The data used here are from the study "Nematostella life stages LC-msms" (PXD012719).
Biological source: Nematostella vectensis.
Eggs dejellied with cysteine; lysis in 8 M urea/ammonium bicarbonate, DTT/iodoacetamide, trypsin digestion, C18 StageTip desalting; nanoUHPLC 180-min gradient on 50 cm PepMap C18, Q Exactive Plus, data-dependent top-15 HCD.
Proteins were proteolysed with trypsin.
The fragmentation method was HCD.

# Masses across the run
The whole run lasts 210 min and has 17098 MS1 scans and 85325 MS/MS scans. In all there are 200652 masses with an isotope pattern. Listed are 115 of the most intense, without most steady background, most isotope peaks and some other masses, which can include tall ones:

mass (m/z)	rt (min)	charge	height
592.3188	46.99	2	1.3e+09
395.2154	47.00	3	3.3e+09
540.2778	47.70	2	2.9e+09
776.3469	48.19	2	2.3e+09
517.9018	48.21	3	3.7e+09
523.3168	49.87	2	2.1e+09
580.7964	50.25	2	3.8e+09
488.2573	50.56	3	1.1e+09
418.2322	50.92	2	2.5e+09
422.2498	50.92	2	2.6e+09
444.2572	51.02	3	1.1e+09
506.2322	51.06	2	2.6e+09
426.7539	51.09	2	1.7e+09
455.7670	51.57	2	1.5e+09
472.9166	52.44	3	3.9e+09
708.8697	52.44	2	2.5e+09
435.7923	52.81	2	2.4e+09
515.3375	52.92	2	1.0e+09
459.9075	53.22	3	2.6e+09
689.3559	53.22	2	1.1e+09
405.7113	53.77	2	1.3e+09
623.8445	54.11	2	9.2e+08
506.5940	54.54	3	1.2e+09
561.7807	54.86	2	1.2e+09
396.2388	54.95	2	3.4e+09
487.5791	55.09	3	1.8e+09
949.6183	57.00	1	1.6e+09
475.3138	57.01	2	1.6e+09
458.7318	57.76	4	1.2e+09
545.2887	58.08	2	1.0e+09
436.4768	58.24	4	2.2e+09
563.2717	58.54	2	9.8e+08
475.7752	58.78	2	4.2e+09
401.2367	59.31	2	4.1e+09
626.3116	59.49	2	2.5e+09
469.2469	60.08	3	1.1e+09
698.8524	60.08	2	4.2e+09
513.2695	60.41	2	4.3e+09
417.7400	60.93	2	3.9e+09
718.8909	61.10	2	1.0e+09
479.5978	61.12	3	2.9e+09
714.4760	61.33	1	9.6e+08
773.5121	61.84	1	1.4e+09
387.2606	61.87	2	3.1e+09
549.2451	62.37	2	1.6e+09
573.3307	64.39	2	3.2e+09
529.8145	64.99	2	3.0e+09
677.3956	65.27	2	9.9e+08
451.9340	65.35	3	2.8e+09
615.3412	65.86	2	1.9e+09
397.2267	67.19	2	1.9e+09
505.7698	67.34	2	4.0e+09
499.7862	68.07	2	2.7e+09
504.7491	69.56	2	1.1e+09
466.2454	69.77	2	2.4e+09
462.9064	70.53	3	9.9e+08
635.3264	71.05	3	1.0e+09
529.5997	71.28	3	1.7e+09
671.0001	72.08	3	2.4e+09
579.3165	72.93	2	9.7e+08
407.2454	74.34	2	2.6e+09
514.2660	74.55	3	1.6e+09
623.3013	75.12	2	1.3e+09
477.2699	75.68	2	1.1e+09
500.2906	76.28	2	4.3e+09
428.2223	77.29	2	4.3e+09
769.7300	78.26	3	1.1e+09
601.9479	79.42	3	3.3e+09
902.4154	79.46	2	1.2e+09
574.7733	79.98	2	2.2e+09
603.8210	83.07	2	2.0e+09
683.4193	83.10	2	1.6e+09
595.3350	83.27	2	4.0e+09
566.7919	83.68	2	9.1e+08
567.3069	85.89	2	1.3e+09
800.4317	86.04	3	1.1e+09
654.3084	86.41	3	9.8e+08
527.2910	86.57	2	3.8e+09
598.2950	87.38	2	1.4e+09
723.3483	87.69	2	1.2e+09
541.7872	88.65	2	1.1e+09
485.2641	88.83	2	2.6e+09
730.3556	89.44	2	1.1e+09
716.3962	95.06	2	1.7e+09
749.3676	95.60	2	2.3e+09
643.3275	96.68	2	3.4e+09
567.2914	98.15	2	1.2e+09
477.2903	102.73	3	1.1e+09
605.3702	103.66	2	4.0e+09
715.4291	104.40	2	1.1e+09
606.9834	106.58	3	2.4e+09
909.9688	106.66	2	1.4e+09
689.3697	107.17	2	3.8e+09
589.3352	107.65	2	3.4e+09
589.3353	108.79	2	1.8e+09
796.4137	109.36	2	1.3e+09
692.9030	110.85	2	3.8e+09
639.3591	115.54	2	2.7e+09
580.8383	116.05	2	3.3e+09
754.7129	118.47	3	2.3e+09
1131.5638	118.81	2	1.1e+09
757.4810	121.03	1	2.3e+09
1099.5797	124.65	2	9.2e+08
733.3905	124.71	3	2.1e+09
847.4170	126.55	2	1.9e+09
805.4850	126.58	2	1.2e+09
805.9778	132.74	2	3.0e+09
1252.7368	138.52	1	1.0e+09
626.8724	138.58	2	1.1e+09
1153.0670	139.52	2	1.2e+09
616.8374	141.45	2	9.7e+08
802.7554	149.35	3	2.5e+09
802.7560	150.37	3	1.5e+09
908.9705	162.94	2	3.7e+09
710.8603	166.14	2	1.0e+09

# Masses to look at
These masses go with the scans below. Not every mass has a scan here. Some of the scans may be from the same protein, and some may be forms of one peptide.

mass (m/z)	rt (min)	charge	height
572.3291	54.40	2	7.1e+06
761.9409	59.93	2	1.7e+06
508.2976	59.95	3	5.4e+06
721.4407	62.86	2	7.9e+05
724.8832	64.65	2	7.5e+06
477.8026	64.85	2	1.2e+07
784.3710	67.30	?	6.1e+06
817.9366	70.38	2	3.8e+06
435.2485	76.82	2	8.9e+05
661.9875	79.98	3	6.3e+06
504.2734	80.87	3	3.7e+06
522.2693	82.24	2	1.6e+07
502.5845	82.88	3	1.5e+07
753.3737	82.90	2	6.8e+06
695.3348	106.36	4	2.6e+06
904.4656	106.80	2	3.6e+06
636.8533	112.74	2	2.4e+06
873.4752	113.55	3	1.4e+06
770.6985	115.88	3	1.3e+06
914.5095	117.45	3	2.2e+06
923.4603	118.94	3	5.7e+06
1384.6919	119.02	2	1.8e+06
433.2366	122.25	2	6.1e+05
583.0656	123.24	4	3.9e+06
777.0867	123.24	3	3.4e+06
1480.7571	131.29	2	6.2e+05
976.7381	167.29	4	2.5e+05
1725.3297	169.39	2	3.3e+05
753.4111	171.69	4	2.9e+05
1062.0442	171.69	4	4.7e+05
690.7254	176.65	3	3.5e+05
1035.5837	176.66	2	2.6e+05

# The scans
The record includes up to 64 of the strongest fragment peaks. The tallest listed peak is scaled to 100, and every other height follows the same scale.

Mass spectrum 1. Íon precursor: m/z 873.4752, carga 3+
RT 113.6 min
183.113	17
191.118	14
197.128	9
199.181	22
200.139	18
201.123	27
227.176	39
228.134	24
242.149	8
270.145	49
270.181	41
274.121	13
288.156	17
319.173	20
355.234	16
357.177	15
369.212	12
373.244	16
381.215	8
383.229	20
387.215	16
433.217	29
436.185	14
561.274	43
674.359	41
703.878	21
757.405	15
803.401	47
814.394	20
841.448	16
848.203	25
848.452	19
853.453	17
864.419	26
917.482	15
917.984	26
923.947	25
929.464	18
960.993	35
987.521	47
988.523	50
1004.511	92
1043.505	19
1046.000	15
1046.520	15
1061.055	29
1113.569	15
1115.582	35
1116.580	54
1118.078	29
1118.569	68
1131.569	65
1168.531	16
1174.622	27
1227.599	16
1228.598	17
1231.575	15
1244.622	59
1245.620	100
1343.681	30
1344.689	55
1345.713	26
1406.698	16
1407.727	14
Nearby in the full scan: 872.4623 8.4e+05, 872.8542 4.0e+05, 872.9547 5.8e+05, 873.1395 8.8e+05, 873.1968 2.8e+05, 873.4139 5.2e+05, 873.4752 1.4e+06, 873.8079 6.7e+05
What each peak is: 703.878 y12++ | 853.453 y15++ +GLE | 917.482 y17++ +GA | 960.993 y18++ +S | 1004.511 y19++ +S | 1061.055 y20++ +L | 1118.078 y21++ +N | 1174.622 y22++ +L | 270.181 b3 +GLV | 917.984 y17++ isotope
Call: GLVLNLSSGAGLEPRPLLSVYSSC(+57.02)K at M+1 [good]

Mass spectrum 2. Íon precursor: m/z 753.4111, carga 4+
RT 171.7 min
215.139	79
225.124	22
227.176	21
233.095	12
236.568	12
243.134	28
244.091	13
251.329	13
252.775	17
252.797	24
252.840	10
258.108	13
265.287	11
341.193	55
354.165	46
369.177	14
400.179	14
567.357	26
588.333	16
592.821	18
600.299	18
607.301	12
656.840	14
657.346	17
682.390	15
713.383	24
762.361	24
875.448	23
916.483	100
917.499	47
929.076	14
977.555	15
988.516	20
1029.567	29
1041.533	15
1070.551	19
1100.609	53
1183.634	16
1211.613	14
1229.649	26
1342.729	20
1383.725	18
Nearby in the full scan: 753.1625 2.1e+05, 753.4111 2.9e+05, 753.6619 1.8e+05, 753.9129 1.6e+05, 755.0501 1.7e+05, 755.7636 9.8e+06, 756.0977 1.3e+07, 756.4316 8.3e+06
What each peak is: 341.193 y3 +HGK | 567.357 y5 +II | 682.390 y6 +D | 916.483 y8 +YA | 1029.567 y9 +I | 1100.609 y10 +A | 1229.649 y11 +E | 1342.729 y12 +I | 243.134 b2 +EL | 225.124 b2-H2O | 354.165 b3-H2O | 215.139 a2 | 227.176 internal LI
Call: ELEISNLRELEDLIIEAIYADIIHGK at M+1 [good]

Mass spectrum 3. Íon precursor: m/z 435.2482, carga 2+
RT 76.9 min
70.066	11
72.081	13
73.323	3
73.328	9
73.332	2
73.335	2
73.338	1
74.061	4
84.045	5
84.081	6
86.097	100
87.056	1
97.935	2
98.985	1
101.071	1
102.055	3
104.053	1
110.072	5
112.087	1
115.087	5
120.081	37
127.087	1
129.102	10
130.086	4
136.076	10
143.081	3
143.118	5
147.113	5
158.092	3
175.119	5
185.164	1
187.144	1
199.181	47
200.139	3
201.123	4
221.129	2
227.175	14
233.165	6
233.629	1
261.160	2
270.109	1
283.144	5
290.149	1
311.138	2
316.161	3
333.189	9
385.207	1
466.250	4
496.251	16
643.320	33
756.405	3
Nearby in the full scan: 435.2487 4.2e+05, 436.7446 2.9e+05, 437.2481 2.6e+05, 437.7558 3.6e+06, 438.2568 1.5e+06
What each peak is: 175.119 y1 +R | 333.189 y3 +TG | 496.251 y4 +Y | 643.320 y5 +F | 756.405 y6 +L | 227.175 b2 +LL | 158.092 y1-NH3 | 316.161 y3-NH3 | 199.181 a2 | 233.165 internal LF-CO | 261.160 internal LF | 283.144 internal FY-CO | 311.138 internal FY | 74.061 imm(T) | 86.097 imm(L/I) | 112.087 imm(R-NH3) | 120.081 imm(F) | 136.076 imm(Y)
Call: LLFYTGR [good]

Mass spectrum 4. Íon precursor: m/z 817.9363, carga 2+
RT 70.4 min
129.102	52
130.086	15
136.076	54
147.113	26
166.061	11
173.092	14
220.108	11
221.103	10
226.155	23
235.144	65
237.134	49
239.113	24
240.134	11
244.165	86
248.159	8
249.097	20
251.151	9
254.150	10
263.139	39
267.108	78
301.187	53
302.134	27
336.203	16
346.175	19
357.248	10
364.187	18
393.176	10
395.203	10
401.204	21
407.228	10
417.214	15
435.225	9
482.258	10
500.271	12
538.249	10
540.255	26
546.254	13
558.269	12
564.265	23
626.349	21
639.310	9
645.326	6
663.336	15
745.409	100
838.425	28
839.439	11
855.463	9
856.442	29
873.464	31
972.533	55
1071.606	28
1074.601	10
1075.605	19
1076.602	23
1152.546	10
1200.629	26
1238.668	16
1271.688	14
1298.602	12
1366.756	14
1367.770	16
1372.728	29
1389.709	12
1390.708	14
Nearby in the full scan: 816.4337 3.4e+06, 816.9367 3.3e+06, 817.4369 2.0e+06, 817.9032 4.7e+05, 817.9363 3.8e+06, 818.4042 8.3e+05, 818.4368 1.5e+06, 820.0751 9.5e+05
What each peak is: 147.113 y1 +K | 745.409 y7 | 873.464 y8 +Q | 972.533 y9 +V | 1071.606 y10 +V | 1200.629 y11 +E | 1271.688 y12 +A | 1372.728 y13 +T | 263.139 b2 +YV | 364.187 b3 +T | 435.225 b4 +A | 564.265 b5 +E | 663.336 b6 +V | 129.102 y1-H2O | 130.086 y1-NH3 | 855.463 y8-H2O | 856.442 y8-NH3 | 346.175 b3-H2O | 417.214 b4-H2O | 546.254 b5-H2O | 645.326 b6-H2O | 235.144 a2 | 407.228 a4 | 173.092 internal TA | 302.134 internal TAE | 401.204 internal VTAE | 136.076 imm(Y)
Call: YVTAEVVQPESATIK [firm]

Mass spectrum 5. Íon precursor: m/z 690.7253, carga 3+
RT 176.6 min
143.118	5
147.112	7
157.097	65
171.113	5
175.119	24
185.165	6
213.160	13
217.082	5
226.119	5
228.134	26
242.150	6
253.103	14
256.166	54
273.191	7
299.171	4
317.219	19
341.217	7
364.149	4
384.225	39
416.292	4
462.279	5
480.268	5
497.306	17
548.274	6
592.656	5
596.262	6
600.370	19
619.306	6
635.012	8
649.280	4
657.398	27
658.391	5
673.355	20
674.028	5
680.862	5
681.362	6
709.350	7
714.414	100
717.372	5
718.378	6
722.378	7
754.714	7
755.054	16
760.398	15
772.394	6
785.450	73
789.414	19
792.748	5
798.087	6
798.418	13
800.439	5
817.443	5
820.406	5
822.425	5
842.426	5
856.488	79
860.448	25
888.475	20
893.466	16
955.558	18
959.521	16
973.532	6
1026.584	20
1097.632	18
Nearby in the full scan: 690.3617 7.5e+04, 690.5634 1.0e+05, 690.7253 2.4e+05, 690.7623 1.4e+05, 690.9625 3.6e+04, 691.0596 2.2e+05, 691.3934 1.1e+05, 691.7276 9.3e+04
What each peak is: 147.112 y1 +K | 317.219 y3 +GI | 416.292 y4 +V | 600.370 y6 +PS | 657.398 y7 +G | 714.414 y8 +G | 785.450 y9 +A | 856.488 y10 +A | 955.558 y11 +V | 1026.584 y12 +A | 1097.632 y13 +A | 157.097 b1 +(+43.01)-L | 256.166 b2 +V | 384.225 b3 +Q | 497.306 b4 +I | 789.414 b6 +EY | 860.448 b7 +A | 973.532 b8 +L | 772.394 b6-NH3 | 143.118 internal AV-CO | 171.113 internal AV | 228.134 internal VQ | 242.150 internal QI | 299.171 internal VAAG | 341.217 internal VQI | 364.149 internal EYA
Call: (+43.01)-LVQIEYALAAVAAGGPSVGIK [good]

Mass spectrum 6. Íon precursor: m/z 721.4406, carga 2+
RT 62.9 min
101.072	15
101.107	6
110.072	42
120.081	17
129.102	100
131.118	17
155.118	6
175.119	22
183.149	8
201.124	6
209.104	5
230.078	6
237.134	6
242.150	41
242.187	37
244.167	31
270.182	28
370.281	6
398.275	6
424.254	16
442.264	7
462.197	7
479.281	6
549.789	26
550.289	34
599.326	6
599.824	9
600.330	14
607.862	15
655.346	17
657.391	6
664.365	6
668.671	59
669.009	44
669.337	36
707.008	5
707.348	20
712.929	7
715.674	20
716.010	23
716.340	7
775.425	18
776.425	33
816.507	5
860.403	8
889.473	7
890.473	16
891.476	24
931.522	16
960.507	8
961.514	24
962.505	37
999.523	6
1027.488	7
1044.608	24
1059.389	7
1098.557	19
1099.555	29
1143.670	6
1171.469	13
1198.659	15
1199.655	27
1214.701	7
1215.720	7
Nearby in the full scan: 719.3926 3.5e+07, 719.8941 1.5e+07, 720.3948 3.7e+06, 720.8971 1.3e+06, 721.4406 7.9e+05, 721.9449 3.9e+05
What each peak is: 244.167 y2 +PK | 442.264 y4 +PT | 816.507 y7 +FVK | 931.522 y8 +D | 1044.608 y9 +L | 1143.670 y10 +V | 1214.701 y11 +A | 607.862 y11++ | 657.391 y12++ +V | 398.275 b4 | 129.102 y1-H2O | 424.254 y4-H2O | 101.107 a1 | 370.281 a4 | 712.929 precursor-NH3++ | 120.081 imm(F)
Call: KVAVLDFVKPTPK [good]

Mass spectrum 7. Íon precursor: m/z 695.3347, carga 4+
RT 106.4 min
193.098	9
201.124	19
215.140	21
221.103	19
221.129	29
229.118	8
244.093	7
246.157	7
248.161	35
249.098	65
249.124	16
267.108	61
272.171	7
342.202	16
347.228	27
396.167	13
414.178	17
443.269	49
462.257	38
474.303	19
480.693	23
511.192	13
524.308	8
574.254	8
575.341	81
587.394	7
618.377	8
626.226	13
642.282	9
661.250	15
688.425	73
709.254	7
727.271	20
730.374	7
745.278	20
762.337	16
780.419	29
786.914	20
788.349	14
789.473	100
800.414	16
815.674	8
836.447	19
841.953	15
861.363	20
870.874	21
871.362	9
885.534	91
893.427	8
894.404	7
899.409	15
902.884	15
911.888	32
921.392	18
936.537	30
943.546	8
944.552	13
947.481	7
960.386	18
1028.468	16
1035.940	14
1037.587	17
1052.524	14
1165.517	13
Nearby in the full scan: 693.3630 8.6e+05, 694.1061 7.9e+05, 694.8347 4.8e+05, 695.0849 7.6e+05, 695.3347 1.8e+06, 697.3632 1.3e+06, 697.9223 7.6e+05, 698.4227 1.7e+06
What each peak is: 248.161 y2 +TK | 347.228 y3 +V | 462.257 y4 +D | 575.341 y5 +L | 688.425 y6 +L | 789.473 y7 +T | 936.537 y8 +F | 1037.587 y9 +T | 267.108 b2 +EH | 414.178 b3 +F | 745.278 b6 +DDT | 1028.468 b9 +IGI | 1165.517 b10 +H | 762.337 b13++ +PTC(+57.02) | 249.098 b2-H2O | 396.167 b3-H2O | 511.192 b4-H2O | 626.226 b5-H2O | 727.271 b6-H2O | 861.363 b15-H2O++ | 911.888 b16-H2O++ | 1035.940 b18-H2O++ | 201.124 internal VT | 215.140 internal TI | 221.129 internal TF-CO | 229.118 internal LD | 249.124 internal TF | 342.202 internal LLD
Call: EHFDDTIGIHPTC(+57.02)SETFTLLDVTK at M+2 [firm]

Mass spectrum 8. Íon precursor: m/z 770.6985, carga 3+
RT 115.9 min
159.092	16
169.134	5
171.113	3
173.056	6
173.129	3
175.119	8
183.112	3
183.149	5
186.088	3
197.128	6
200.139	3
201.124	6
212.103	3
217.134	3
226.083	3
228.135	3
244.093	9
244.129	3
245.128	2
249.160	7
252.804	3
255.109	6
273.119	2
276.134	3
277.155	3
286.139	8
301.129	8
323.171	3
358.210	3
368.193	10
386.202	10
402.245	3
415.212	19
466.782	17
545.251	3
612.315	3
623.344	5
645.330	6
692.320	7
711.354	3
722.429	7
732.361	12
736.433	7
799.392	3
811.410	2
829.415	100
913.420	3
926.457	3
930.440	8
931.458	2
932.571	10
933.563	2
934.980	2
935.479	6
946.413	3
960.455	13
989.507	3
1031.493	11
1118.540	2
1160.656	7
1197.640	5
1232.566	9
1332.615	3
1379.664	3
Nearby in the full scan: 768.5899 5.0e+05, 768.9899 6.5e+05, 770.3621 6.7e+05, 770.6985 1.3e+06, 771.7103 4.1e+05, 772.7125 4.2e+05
What each peak is: 175.119 y1 +R | 402.245 y3 +QV | 645.330 y5 +NE | 323.171 y5++ | 732.361 y6 +S | 829.415 y7 +P | 415.212 y7++ | 960.455 y8 +M | 1031.493 y9 +A | 1232.566 y12 +GGS | 186.088 b2 +QG | 273.119 b3 +S | 386.202 b4 +I | 930.440 b8 | 811.410 y7-H2O | 255.109 b3-H2O | 368.193 b4-H2O | 612.315 b6-H2O | 913.420 b8-NH3 | 245.128 a3 | 358.210 a4 | 173.129 internal SI-CO | 183.112 internal SI-H2O | 200.139 internal QV-CO | 201.124 internal SI | 226.083 internal NE-H2O | 228.135 internal QV | 244.093 internal NE | 301.129 internal WN | 545.251 internal PFWN | 692.320 internal PFWNF | 159.092 imm(W)
Call: QGSIPFWNFGGSAMPSNEQVR at M+1 [firm]

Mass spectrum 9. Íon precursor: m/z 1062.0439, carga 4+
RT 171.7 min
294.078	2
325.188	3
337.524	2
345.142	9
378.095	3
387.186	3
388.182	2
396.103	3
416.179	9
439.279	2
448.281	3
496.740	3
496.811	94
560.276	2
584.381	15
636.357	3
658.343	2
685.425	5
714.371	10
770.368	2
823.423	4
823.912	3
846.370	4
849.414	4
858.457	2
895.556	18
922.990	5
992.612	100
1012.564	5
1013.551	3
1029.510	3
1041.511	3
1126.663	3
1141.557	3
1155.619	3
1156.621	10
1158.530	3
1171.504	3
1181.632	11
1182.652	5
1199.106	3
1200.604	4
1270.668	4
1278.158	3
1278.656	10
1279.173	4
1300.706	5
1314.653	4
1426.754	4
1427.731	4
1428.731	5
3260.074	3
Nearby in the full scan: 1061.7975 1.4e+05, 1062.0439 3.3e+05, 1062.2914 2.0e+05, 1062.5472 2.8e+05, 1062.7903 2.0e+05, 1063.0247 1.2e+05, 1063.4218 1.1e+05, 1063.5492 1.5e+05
What each peak is: 584.381 y5 | 685.425 y6 +T | 895.556 y8 +PL | 448.281 y8++ | 992.612 y9 +P | 496.811 y9++ | 345.142 b3 +TEN | 416.179 b4 +A | 846.370 b7 +PFW | 1200.604 b10 +QLL | 1314.653 b11 +N | 1427.731 b12 +I | 439.279 y8-H2O++ | 388.182 a4 | 325.188 internal PVQ | 1428.731 b12 isotope
Call: TENAPFWQLLNIFAFGTYTDYKDNMGTLPPLTPVQIK at M+1 [good]

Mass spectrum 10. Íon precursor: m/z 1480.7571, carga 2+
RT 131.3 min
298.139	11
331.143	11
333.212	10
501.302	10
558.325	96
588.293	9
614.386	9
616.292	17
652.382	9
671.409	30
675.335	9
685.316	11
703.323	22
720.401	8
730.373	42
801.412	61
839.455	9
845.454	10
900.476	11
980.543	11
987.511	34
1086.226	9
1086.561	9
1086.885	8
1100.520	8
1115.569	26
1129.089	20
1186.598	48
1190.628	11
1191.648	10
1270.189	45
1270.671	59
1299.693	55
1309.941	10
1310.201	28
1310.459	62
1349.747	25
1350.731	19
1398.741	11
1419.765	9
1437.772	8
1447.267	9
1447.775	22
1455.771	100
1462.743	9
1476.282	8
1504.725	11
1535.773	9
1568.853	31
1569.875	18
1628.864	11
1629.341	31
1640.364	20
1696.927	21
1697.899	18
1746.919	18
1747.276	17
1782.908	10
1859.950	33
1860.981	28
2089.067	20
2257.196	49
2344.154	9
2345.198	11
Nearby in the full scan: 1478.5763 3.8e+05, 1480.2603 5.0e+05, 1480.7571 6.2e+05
What each peak is: 333.212 y3 +SVK | 501.302 y5 +PA | 558.325 y6 +G | 730.373 y8 +GD | 801.412 y9 +A | 900.476 y10 +V | 987.511 y11 +S | 1115.569 y12 +Q | 1186.598 y13 +A | 1299.693 y14 +L | 1398.741 y15 +V | 1455.771 y16 +G | 1568.853 y17 +I | 1696.927 y18 +Q | 2089.067 y21 +TQY | 2257.196 y23 +PA | 1129.089 y23++ | 616.292 b5 | 703.323 b6 +S | 1100.520 b10 | 1504.725 b13 +YQI | 1437.772 y16-H2O | 685.316 b6-H2O | 588.293 a5 | 331.143 internal C(+57.02)GL
Call: WVC(+57.02)GLSPATQYQIGVLAQSVAGDGPASVK at M+1 [firm]

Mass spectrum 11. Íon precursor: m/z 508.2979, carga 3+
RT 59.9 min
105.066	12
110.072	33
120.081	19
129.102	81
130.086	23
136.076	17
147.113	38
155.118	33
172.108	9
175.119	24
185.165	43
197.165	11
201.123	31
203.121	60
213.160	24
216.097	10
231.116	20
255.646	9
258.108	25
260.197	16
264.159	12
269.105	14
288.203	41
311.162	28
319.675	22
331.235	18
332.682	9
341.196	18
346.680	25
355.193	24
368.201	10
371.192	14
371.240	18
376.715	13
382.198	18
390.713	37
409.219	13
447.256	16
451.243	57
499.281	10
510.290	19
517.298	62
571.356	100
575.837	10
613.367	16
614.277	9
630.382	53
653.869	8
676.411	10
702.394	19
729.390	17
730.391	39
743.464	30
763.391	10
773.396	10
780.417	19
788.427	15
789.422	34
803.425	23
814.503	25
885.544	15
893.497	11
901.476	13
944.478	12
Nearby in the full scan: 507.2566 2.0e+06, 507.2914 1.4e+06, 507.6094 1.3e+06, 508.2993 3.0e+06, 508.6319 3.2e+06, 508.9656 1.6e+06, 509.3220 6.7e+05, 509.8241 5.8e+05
What each peak is: 147.113 y1 +K | 260.197 y2 +L | 331.235 y3 +A | 517.298 y5 +GE | 630.382 y6 +L | 743.464 y7 +L | 814.503 y8 +A | 885.544 y9 +A | 575.837 y11++ +HQ | 510.290 b4 | 255.646 b4++ | 319.675 b5++ +Q | 355.193 b6++ +A | 780.417 b7 +A | 390.713 b7++ | 893.497 b8 +L | 447.256 b8++ | 129.102 y1-H2O | 130.086 y1-NH3 | 499.281 y5-H2O | 311.162 b5-NH3++ | 346.680 b6-NH3++ | 763.391 b7-NH3 | 382.198 b7-NH3++ | 258.108 internal GEA | 371.192 internal LGEA | 110.072 imm(H)
Call: KLMHQAALLGEALK [firm]

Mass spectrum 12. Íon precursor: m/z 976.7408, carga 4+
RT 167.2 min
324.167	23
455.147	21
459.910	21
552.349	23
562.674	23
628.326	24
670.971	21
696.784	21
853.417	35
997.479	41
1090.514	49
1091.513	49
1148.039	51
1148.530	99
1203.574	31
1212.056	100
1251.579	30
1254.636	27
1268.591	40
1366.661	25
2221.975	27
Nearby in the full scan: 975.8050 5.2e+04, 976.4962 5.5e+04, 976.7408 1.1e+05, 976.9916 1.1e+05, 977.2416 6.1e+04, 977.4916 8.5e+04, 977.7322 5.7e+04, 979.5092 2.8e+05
What each peak is: 853.417 y15++ | 997.479 y17++ +C(+57.02)Q | 1090.514 y18++ +W | 1148.039 y19++ +D | 1212.056 y20++ +Q | 1268.591 y21++ +L | 1254.636 b12 | 1148.530 y19++ isotope
Call: DIKPETVGTIAEILQDWC(+57.02)QSC(+57.02)DSILNSIDKQIGR at M+1 [tentative]

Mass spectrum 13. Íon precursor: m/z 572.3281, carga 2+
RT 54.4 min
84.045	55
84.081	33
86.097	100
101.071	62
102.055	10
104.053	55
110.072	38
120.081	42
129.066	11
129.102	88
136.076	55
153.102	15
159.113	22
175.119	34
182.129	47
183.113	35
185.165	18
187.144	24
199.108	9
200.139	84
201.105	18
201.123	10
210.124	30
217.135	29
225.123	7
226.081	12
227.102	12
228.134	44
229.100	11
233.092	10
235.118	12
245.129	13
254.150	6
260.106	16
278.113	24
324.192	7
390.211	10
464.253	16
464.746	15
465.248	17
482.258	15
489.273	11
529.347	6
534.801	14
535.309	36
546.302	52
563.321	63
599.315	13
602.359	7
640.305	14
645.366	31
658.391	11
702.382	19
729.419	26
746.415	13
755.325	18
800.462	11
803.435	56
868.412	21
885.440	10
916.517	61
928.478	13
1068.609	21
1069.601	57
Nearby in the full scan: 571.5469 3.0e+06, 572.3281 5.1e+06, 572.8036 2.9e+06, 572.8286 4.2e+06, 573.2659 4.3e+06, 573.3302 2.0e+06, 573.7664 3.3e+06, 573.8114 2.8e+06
What each peak is: 175.119 y1 +R | 390.211 y3 +QS | 489.273 y4 +V | 546.302 y5 +G | 645.366 y6 +V | 746.415 y7 +T | 803.435 y8 +G | 916.517 y9 +L | 228.134 b2 +QV | 210.124 b2-H2O | 324.192 b3-NH3 | 482.258 b5-NH3 | 101.071 a1 | 200.139 a2 | 563.321 precursor-H2O++ | 84.045 imm(Q-NH3) | 86.097 imm(L/I)
Call: QVLGTVGVQSR [firm]

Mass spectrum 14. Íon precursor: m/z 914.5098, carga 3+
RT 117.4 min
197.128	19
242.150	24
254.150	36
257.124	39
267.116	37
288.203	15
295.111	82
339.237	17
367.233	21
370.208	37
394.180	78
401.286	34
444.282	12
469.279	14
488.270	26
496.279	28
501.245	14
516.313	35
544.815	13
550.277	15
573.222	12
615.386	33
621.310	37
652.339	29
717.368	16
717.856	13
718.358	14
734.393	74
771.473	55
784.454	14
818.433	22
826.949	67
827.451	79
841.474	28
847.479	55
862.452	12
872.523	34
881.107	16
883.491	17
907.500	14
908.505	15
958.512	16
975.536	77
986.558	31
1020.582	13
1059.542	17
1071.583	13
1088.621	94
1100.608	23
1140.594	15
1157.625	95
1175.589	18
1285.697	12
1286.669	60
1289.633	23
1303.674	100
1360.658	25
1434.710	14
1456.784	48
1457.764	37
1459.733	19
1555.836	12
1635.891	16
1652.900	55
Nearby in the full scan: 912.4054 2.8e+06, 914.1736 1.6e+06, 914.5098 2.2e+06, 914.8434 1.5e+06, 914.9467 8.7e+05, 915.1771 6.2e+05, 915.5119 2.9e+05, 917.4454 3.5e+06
What each peak is: 288.203 y2 +IR | 401.286 y3 +I | 516.313 y4 +D | 615.386 y5 +V | 771.473 y7 +GV | 872.523 y8 +T | 986.558 y9 +N | 1100.608 y10 +N | 1157.625 y11 +G | 1286.669 y12 +E | 1456.784 y14 +GL | 1555.836 y15 +V | 1652.900 y16 +P | 826.949 y16++ | 883.491 y17++ +L | 550.277 b5 | 621.310 b6 +A | 734.393 b7 +L | 847.479 b8 +L | 975.536 b9 +Q | 488.270 b9++ | 1088.621 b10 +L | 544.815 b10++ | 1140.594 y11-NH3 | 1635.891 y16-NH3 | 818.433 y16-NH3++ | 717.368 b7-NH3 | 958.512 b9-NH3 | 1071.583 b10-NH3 | 908.505 precursor-NH3+++ | 197.128 internal PV | 242.150 internal LQ | 254.150 internal PVG | 257.124 internal NAA | 367.233 internal LPVG | 370.208 internal NAAL | 496.279 internal PVGLE | 827.451 y16++ isotope
Call: LNHNAALLQLPVGLEGNNTGVVDIIR at M+1 [firm]

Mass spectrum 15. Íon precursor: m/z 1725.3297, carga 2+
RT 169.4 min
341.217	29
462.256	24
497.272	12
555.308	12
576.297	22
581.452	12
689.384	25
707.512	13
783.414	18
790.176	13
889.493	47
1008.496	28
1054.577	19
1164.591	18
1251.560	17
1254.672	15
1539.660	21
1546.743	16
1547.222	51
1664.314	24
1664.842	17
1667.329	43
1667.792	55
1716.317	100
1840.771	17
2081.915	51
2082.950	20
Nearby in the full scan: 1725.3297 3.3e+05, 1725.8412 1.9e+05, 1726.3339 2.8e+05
What each peak is: 462.256 y4 | 576.297 y5 +N | 689.384 y6 +L | 889.493 y8 +SI | 1539.660 y13 | 1840.771 y15 +DW | 2081.915 y17 +LQ | 1546.743 y27++ | 1667.329 y29++ +IK | 783.414 b7 | 1054.577 b10 +GTI | 1254.672 b12 +AE | 1716.317 precursor-NH3++ | 341.217 internal ILN
Call: DIKPETVGTIAEILQDWC(+57.02)QSC(+57.02)DSILNSIDK at M+1 [tentative]; alternatively DIKPETVGTIAEILQ(+0.98)DWC(+57.02)QSC(+57.02)DSILNSIDK [tentative]
A deamidated peptide is hard to tell from a heavier isotope of the unmodified one.

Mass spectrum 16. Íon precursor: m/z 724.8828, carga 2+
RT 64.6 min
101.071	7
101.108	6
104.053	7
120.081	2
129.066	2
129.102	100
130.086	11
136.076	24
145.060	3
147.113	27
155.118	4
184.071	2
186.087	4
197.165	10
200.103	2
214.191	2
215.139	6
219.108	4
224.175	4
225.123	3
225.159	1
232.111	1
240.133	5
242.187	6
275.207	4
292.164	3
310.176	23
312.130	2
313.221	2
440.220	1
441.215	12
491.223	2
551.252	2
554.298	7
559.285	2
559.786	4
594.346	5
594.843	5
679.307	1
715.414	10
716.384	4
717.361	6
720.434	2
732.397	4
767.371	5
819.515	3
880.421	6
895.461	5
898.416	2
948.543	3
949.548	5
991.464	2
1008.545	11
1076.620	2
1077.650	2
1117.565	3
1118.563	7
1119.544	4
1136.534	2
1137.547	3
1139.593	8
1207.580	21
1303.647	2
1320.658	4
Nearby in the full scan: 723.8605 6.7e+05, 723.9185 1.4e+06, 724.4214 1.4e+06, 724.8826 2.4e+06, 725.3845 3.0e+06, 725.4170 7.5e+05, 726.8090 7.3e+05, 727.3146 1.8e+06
What each peak is: 147.113 y1 +K | 310.176 y2 +Y | 441.215 y3 +M | 554.298 y4 +L | 717.361 y5 +Y | 880.421 y6 +Y | 1136.534 y8 +QQ | 1207.580 y9 +A | 1320.658 y10 +I | 242.187 b2 +KI | 313.221 b3 +A | 732.397 b6 +QQY | 895.461 b7 +Y | 1008.545 b8 +L | 1139.593 b9 +M | 129.102 y1-H2O | 130.086 y1-NH3 | 292.164 y2-H2O | 991.464 y7-NH3 | 1303.647 y10-NH3 | 224.175 b2-H2O | 225.159 b2-NH3 | 101.108 a1 | 214.191 a2 | 200.103 internal AQ | 491.223 internal AQQY | 101.071 imm(Q) | 104.053 imm(M) | 136.076 imm(Y)
Call: KIAQQYYLMYK [firm]

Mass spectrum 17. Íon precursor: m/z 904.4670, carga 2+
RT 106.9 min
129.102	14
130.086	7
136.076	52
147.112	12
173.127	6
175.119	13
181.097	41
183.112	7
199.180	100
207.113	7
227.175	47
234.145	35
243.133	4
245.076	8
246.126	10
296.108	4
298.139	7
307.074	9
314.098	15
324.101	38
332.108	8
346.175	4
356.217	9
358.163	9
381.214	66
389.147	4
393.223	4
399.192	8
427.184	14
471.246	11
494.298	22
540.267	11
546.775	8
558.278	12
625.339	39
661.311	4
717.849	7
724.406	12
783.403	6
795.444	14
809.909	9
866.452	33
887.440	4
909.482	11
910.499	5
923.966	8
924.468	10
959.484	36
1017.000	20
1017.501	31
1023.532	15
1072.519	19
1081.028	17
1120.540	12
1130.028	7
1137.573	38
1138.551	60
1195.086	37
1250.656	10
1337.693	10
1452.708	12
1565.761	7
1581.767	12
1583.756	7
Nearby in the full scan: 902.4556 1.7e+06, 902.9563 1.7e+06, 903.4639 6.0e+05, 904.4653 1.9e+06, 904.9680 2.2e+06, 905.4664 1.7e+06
What each peak is: 147.112 y1 +K | 234.145 y2 +S | 381.214 y3 +F | 494.298 y4 +I | 625.339 y5 +M | 724.406 y6 +V | 795.444 y7 +A | 909.482 y8 +N | 1023.532 y9 +N | 1137.573 y10 +N | 1250.656 y11 +I | 1337.693 y12 +S | 1452.708 y13 +D | 1581.767 y14 +E | 227.175 b2 +LI | 356.217 b3 +E | 471.246 b4 +D | 558.278 b5 +S | 129.102 y1-H2O | 130.086 y1-NH3 | 1120.540 y10-NH3 | 540.267 b5-H2O | 199.180 a2 | 243.133 internal IE | 245.076 internal ED | 314.098 internal EDS-H2O | 332.108 internal EDS | 358.163 internal IED
Call: LIEDSINNNAVMIFSK [firm]

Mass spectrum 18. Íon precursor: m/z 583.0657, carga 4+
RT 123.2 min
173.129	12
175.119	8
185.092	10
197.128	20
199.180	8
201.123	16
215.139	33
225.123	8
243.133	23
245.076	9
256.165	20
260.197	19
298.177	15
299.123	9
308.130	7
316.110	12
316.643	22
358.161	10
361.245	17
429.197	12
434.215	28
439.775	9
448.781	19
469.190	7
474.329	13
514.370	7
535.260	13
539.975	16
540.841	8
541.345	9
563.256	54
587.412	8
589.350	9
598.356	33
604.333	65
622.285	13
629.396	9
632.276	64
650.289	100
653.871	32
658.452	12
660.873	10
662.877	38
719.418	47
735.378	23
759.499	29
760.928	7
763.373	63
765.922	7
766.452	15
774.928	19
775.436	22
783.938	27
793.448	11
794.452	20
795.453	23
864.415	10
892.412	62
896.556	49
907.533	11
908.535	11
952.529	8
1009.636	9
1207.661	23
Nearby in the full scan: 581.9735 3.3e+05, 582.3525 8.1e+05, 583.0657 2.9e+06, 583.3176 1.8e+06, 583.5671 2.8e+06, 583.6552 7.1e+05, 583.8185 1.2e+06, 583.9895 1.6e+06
What each peak is: 260.197 y2 +LK | 361.245 y3 +T | 474.329 y4 +L | 587.412 y5 +I | 658.452 y6 +A | 759.499 y7 +T | 896.556 y8 +H | 448.781 y8++ | 1009.636 y9 +I | 540.841 y10++ +A | 598.356 y11++ +D | 662.877 y12++ +E | 719.418 y13++ +L | 783.938 y14++ +E | 434.215 b3 +RYN | 563.256 b4 +E | 650.289 b5 +S | 763.373 b6 +L | 892.412 b7 +E | 439.775 y8-H2O++ | 589.350 y11-H2O++ | 653.871 y12-H2O++ | 774.928 y14-H2O++ | 632.276 b5-H2O | 316.643 b5-H2O++ | 535.260 a4 | 735.378 a6 | 864.415 a7 | 173.129 internal SL-CO | 197.128 internal LT-H2O | 201.123 internal SL | 215.139 internal LT | 225.123 internal LE-H2O | 243.133 internal LE | 245.076 internal ED | 358.161 internal LED | 429.197 internal LEDA | 541.345 y10++ isotope | 775.436 y14-H2O++ isotope
Call: RYNESLELEDAIHTAILTLK [firm]

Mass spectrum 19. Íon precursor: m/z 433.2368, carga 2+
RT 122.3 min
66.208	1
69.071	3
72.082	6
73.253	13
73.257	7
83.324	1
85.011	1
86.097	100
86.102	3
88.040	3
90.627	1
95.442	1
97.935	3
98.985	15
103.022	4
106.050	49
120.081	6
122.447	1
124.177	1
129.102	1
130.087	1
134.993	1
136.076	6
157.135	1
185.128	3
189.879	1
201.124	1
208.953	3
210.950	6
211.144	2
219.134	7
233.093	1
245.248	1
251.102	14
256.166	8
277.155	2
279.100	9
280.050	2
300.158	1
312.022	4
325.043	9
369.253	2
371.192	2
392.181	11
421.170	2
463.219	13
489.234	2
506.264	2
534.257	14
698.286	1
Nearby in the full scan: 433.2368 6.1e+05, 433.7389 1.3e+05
What each peak is: 106.050 y1 +S | 219.134 y2 +I | 279.100 b2 +DY | 392.181 b3 +L | 463.219 b4 +A | 534.257 b5 +A | 201.124 y2-H2O | 88.040 a1 | 251.102 a2 | 506.264 a5 | 157.135 internal LA-CO | 185.128 internal LA | 256.166 internal LAA | 277.155 internal YL | 369.253 internal LAAI | 86.097 imm(L/I) | 136.076 imm(Y)
Call: DYLAAIIS [firm]

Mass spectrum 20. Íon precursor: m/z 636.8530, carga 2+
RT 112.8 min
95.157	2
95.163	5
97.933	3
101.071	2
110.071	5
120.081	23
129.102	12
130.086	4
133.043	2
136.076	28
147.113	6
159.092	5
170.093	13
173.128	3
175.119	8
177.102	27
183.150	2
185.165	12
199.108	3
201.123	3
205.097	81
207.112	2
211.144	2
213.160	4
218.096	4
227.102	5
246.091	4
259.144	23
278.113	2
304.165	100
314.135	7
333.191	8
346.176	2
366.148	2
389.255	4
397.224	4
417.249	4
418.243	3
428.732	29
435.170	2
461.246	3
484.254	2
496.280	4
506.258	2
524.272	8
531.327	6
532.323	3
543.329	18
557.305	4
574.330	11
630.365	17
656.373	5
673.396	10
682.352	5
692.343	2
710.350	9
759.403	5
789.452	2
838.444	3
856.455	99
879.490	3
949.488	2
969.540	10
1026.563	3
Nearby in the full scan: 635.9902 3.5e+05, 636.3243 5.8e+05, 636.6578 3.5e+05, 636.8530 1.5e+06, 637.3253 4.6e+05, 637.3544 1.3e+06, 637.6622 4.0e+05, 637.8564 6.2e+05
What each peak is: 147.113 y1 +K | 333.191 y2 +W | 543.329 y4 +PL | 630.365 y5 +S | 759.403 y6 +E | 856.455 y7 +P | 428.732 y7++ | 969.540 y8 +I | 205.097 b2 +GF | 304.165 b3 +V | 417.249 b4 +I | 129.102 y1-H2O | 130.086 y1-NH3 | 838.444 y7-H2O | 177.102 a2 | 389.255 a4 | 183.150 internal IP-CO | 185.165 internal VI-CO | 199.108 internal PE-CO | 211.144 internal IP | 213.160 internal VI | 227.102 internal PE | 314.135 internal PES | 397.224 internal PLW | 484.254 internal SPLW | 524.272 internal PESPL | 710.350 internal PESPLW | 120.081 imm(F) | 159.092 imm(W)
Call: GFVIPESPLWK [firm]

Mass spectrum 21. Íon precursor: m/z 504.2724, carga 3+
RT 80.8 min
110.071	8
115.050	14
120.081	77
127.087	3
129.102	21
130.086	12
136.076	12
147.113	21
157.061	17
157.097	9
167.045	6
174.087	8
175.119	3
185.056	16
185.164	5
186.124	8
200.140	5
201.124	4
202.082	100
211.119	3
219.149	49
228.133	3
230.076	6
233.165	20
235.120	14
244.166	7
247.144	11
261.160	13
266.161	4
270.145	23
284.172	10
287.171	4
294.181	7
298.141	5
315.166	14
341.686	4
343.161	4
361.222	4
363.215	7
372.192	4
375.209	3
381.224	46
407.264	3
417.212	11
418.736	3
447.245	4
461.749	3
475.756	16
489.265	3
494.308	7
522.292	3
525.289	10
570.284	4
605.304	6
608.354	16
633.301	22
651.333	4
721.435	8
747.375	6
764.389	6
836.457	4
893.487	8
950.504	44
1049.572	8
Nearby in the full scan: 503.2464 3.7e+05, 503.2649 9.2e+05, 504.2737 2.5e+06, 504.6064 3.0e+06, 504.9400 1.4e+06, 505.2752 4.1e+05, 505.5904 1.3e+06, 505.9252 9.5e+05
What each peak is: 147.113 y1 +K | 284.172 y2 +H | 381.224 y3 +P | 494.308 y4 +L | 608.354 y5 +N | 721.435 y6 +L | 361.222 y6++ | 836.457 y7 +D | 418.736 y7++ | 893.487 y8 +G | 447.245 y8++ | 950.504 y9 +G | 475.756 y9++ | 1049.572 y10 +V | 525.289 y10++ | 202.082 b2 +SN | 315.166 b3 +I | 129.102 y1-H2O | 130.086 y1-NH3 | 266.161 y2-H2O | 363.215 y3-H2O | 185.056 b2-NH3 | 298.141 b3-NH3 | 174.087 a2 | 287.171 a3 | 115.050 internal GG | 157.097 internal VG | 200.140 internal NI-CO | 219.149 internal FV-CO | 228.133 internal NI | 230.076 internal GGD | 233.165 internal IF-CO | 235.120 internal PH | 247.144 internal FV | 261.160 internal IF | 343.161 internal DLN | 110.071 imm(H) | 120.081 imm(F)
Call: SNIFVGGDLNLPHK [firm]

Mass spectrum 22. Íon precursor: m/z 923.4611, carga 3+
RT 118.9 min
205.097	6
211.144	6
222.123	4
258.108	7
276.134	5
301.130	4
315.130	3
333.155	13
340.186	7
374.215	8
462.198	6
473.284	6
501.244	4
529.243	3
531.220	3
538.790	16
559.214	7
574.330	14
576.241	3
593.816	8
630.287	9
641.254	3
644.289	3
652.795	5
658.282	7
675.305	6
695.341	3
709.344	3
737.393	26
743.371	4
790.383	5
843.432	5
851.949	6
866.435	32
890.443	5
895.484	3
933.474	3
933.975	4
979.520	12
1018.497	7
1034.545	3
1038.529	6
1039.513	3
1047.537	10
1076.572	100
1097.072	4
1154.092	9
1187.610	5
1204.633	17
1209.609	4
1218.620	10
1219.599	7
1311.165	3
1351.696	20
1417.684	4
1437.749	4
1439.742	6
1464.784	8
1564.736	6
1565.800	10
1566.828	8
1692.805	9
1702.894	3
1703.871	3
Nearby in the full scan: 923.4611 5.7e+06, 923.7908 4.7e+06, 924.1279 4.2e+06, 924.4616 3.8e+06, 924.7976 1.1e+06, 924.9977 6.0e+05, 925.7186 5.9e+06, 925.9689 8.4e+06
What each peak is: 374.215 y3 +AQR | 473.284 y4 +V | 574.330 y5 +T | 737.393 y6 +Y | 866.435 y7 +E | 979.520 y8 +L | 1076.572 y9 +P | 538.790 y9++ | 1204.633 y10 +Q | 1351.696 y11 +F | 1464.784 y12 +L | 1702.894 y14 +HT | 851.949 y14++ | 933.474 y15++ +Y | 1047.537 y17++ +EV | 1097.072 y18++ +V | 1154.092 y19++ +N | 1218.620 y20++ +E | 205.097 b2 +FG | 333.155 b3 +Q | 462.198 b4 +E | 576.241 b5 +N | 675.305 b6 +V | 652.795 b11++ | 1417.684 b12 +L | 709.344 b12++ | 1564.736 b13 +F | 1692.805 b14 +Q | 1187.610 y10-NH3 | 593.816 y10-H2O++ | 843.432 y14-NH3++ | 1038.529 y17-H2O++ | 1209.609 y20-H2O++ | 559.214 b5-NH3 | 658.282 b6-NH3 | 644.289 b11-NH3++ | 211.144 internal PL | 258.108 internal QE | 276.134 internal FQ | 301.130 internal YH | 315.130 internal GQE | 340.186 internal PLE | 501.244 internal VYHT | 529.243 internal EVYH | 933.975 y15++ isotope
Call: FGQENVEVYHTLFQPLEYTVAQR [firm]

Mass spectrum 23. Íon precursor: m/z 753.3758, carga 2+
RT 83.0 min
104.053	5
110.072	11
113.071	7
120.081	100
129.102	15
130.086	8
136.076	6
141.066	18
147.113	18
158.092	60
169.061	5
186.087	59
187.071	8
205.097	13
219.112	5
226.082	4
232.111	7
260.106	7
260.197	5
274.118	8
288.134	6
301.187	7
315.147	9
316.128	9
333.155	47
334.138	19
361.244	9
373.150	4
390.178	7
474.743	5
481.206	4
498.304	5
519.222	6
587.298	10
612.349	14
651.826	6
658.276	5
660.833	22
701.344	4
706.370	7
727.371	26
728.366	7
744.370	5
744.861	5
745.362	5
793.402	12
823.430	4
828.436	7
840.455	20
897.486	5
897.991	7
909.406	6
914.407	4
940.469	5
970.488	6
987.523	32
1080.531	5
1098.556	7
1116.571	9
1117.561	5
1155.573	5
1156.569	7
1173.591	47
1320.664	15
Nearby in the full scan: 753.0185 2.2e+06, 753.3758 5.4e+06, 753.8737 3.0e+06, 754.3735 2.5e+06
What each peak is: 147.113 y1 +K | 260.197 y2 +I | 361.244 y3 +T | 498.304 y4 +H | 612.349 y5 +N | 727.371 y6 +D | 840.455 y7 +I | 987.523 y8 +F | 1116.571 y9 +E | 1173.591 y10 +G | 587.298 y10++ | 1320.664 y11 +F | 660.833 y11++ | 186.087 b2 +NA | 333.155 b3 +F | 390.178 b4 +G | 519.222 b5 +E | 129.102 y1-H2O | 130.086 y1-NH3 | 823.430 y7-NH3 | 970.488 y8-NH3 | 1098.556 y9-H2O | 1155.573 y10-H2O | 1156.569 y10-NH3 | 651.826 y11-H2O++ | 169.061 b2-NH3 | 315.147 b3-H2O | 316.128 b3-NH3 | 373.150 b4-NH3 | 158.092 a2 | 744.370 precursor-H2O++ | 744.861 precursor-NH3++ | 187.071 internal GE | 205.097 internal FG | 219.112 internal AF | 334.138 internal FGE | 481.206 internal FGEF | 110.072 imm(H) | 120.081 imm(F) | 745.362 precursor-NH3++ isotope
Call: NAFGEFIDNHTIK [firm]

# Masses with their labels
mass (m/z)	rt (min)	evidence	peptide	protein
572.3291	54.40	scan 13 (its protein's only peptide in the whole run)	QVLGTVGVQSR	Uncharacterized protein (A7S4A6) (rests on one peptide)
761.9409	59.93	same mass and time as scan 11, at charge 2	KLMHQAALLGEALK	thioredoxin-disulfide reductase (NADPH) (A7SDH7)
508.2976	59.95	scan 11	KLMHQAALLGEALK	thioredoxin-disulfide reductase (NADPH) (A7SDH7)
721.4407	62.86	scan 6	KVAVLDFVKPTPK	thioredoxin-disulfide reductase (NADPH) (A7SDH7)
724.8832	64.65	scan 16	KIAQQYYLMYK	Proteasome subunit alpha type (A7S263)
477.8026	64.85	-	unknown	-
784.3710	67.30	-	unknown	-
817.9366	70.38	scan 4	YVTAEVVQPESATIK	Fibronectin type-III domain-containing protein (A7S317)
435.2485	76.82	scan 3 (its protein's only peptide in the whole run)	LLFYTGR	v1g236547 (rests on one peptide)
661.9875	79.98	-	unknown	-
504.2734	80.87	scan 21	SNIFVGGDLNLPHK	Microtubule-associated protein Jupiter (A7SLR0)
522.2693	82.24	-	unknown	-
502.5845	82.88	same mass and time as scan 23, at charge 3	NAFGEFIDNHTIK	thioredoxin-disulfide reductase (NADPH) (A7SDH7)
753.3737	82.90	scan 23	NAFGEFIDNHTIK	thioredoxin-disulfide reductase (NADPH) (A7SDH7)
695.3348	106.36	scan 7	EHFDDTIGIHPTC(+57.02)SETFTLLDVTK at M+2	thioredoxin-disulfide reductase (NADPH) (A7SDH7)
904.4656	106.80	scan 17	LIEDSINNNAVMIFSK	thioredoxin-disulfide reductase (NADPH) (A7SDH7)
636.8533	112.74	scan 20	GFVIPESPLWK	Carbohydrate-binding domain-containing protein (A7SC99)
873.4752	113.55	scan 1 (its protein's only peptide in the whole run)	GLVLNLSSGAGLEPRPLLSVYSSC(+57.02)K at M+1	Uncharacterized protein (A7S4A6) (rests on one peptide)
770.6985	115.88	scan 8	QGSIPFWNFGGSAMPSNEQVR at M+1	L-type lectin-like domain-containing protein (A7SS96)
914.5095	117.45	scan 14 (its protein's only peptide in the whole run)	LNHNAALLQLPVGLEGNNTGVVDIIR at M+1	v1g236547 (rests on one peptide)
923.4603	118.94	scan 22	FGQENVEVYHTLFQPLEYTVAQR	thioredoxin-disulfide reductase (NADPH) (A7SDH7)
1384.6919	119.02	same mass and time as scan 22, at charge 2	FGQENVEVYHTLFQPLEYTVAQR	thioredoxin-disulfide reductase (NADPH) (A7SDH7)
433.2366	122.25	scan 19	DYLAAIIS	Proteasome subunit alpha type (A7S263)
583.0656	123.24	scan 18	RYNESLELEDAIHTAILTLK	Proteasome subunit alpha type (A7S263)
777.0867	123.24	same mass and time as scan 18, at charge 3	RYNESLELEDAIHTAILTLK	Proteasome subunit alpha type (A7S263)
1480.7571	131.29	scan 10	WVC(+57.02)GLSPATQYQIGVLAQSVAGDGPASVK at M+1	Fibronectin type-III domain-containing protein (A7S317)
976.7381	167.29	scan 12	DIKPETVGTIAEILQDWC(+57.02)QSC(+57.02)DSILNSIDKQIGR at M+1 (uncertain)	PCI domain-containing protein (A7SCT7), if the peptide is right
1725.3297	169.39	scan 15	DIKPETVGTIAEILQDWC(+57.02)QSC(+57.02)DSILNSIDK at M+1 (uncertain)	PCI domain-containing protein (A7SCT7)
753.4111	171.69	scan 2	ELEISNLRELEDLIIEAIYADIIHGK at M+1	PCI domain-containing protein (A7SCT7)
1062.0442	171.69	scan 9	TENAPFWQLLNIFAFGTYTDYKDNMGTLPPLTPVQIK at M+1	PCI domain-containing protein (A7SCT7)
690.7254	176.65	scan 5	(+43.01)-LVQIEYALAAVAAGGPSVGIK	Proteasome subunit alpha type (A7S263)
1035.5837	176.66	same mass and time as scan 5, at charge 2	(+43.01)-LVQIEYALAAVAAGGPSVGIK	Proteasome subunit alpha type (A7S263)

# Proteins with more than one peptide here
- Scans 1 and 13: 2 peptides of Uncharacterized protein (NEMVEDRAFT_v1g104066, A7S4A6). These scans cover residues 132-156 and 208-218 of its 233 residues.
- Scans 2, 9 and 15: 3 peptides of PCI domain-containing protein (NEMVEDRAFT_v1g244366, A7SCT7). These scans cover residues 59-95, 120-145 and 162-191 of its 271 residues. Scan 12 may belong here too.
- Scans 3 and 14: 2 peptides of Elongation factor G, mitochondrial (v1g236547, A7RR04). These scans cover residues 60-66 and 188-213 of its 735 residues.
- Scans 4 and 10: 2 peptides of Fibronectin type-III domain-containing protein (NEMVEDRAFT_v1g242500, A7S317). These scans cover residues 69-97 and 204-218 of its 775 residues.
- Scans 5, 16, 18 and 19: 4 peptides of Proteasome subunit alpha type (NEMVEDRAFT_v1g165493, A7S263). These scans cover residues 18-38, 91-101, 176-195 and 227-234 of its 234 residues.
- Scans 6, 7, 11, 17, 22 and 23: 6 peptides of thioredoxin-disulfide reductase (NADPH) (NEMVEDRAFT_v1g188544, A7SDH7). These scans cover residues 10-25, 134-146, 165-178, 226-238, 490-512 and 559-582 of its 593 residues.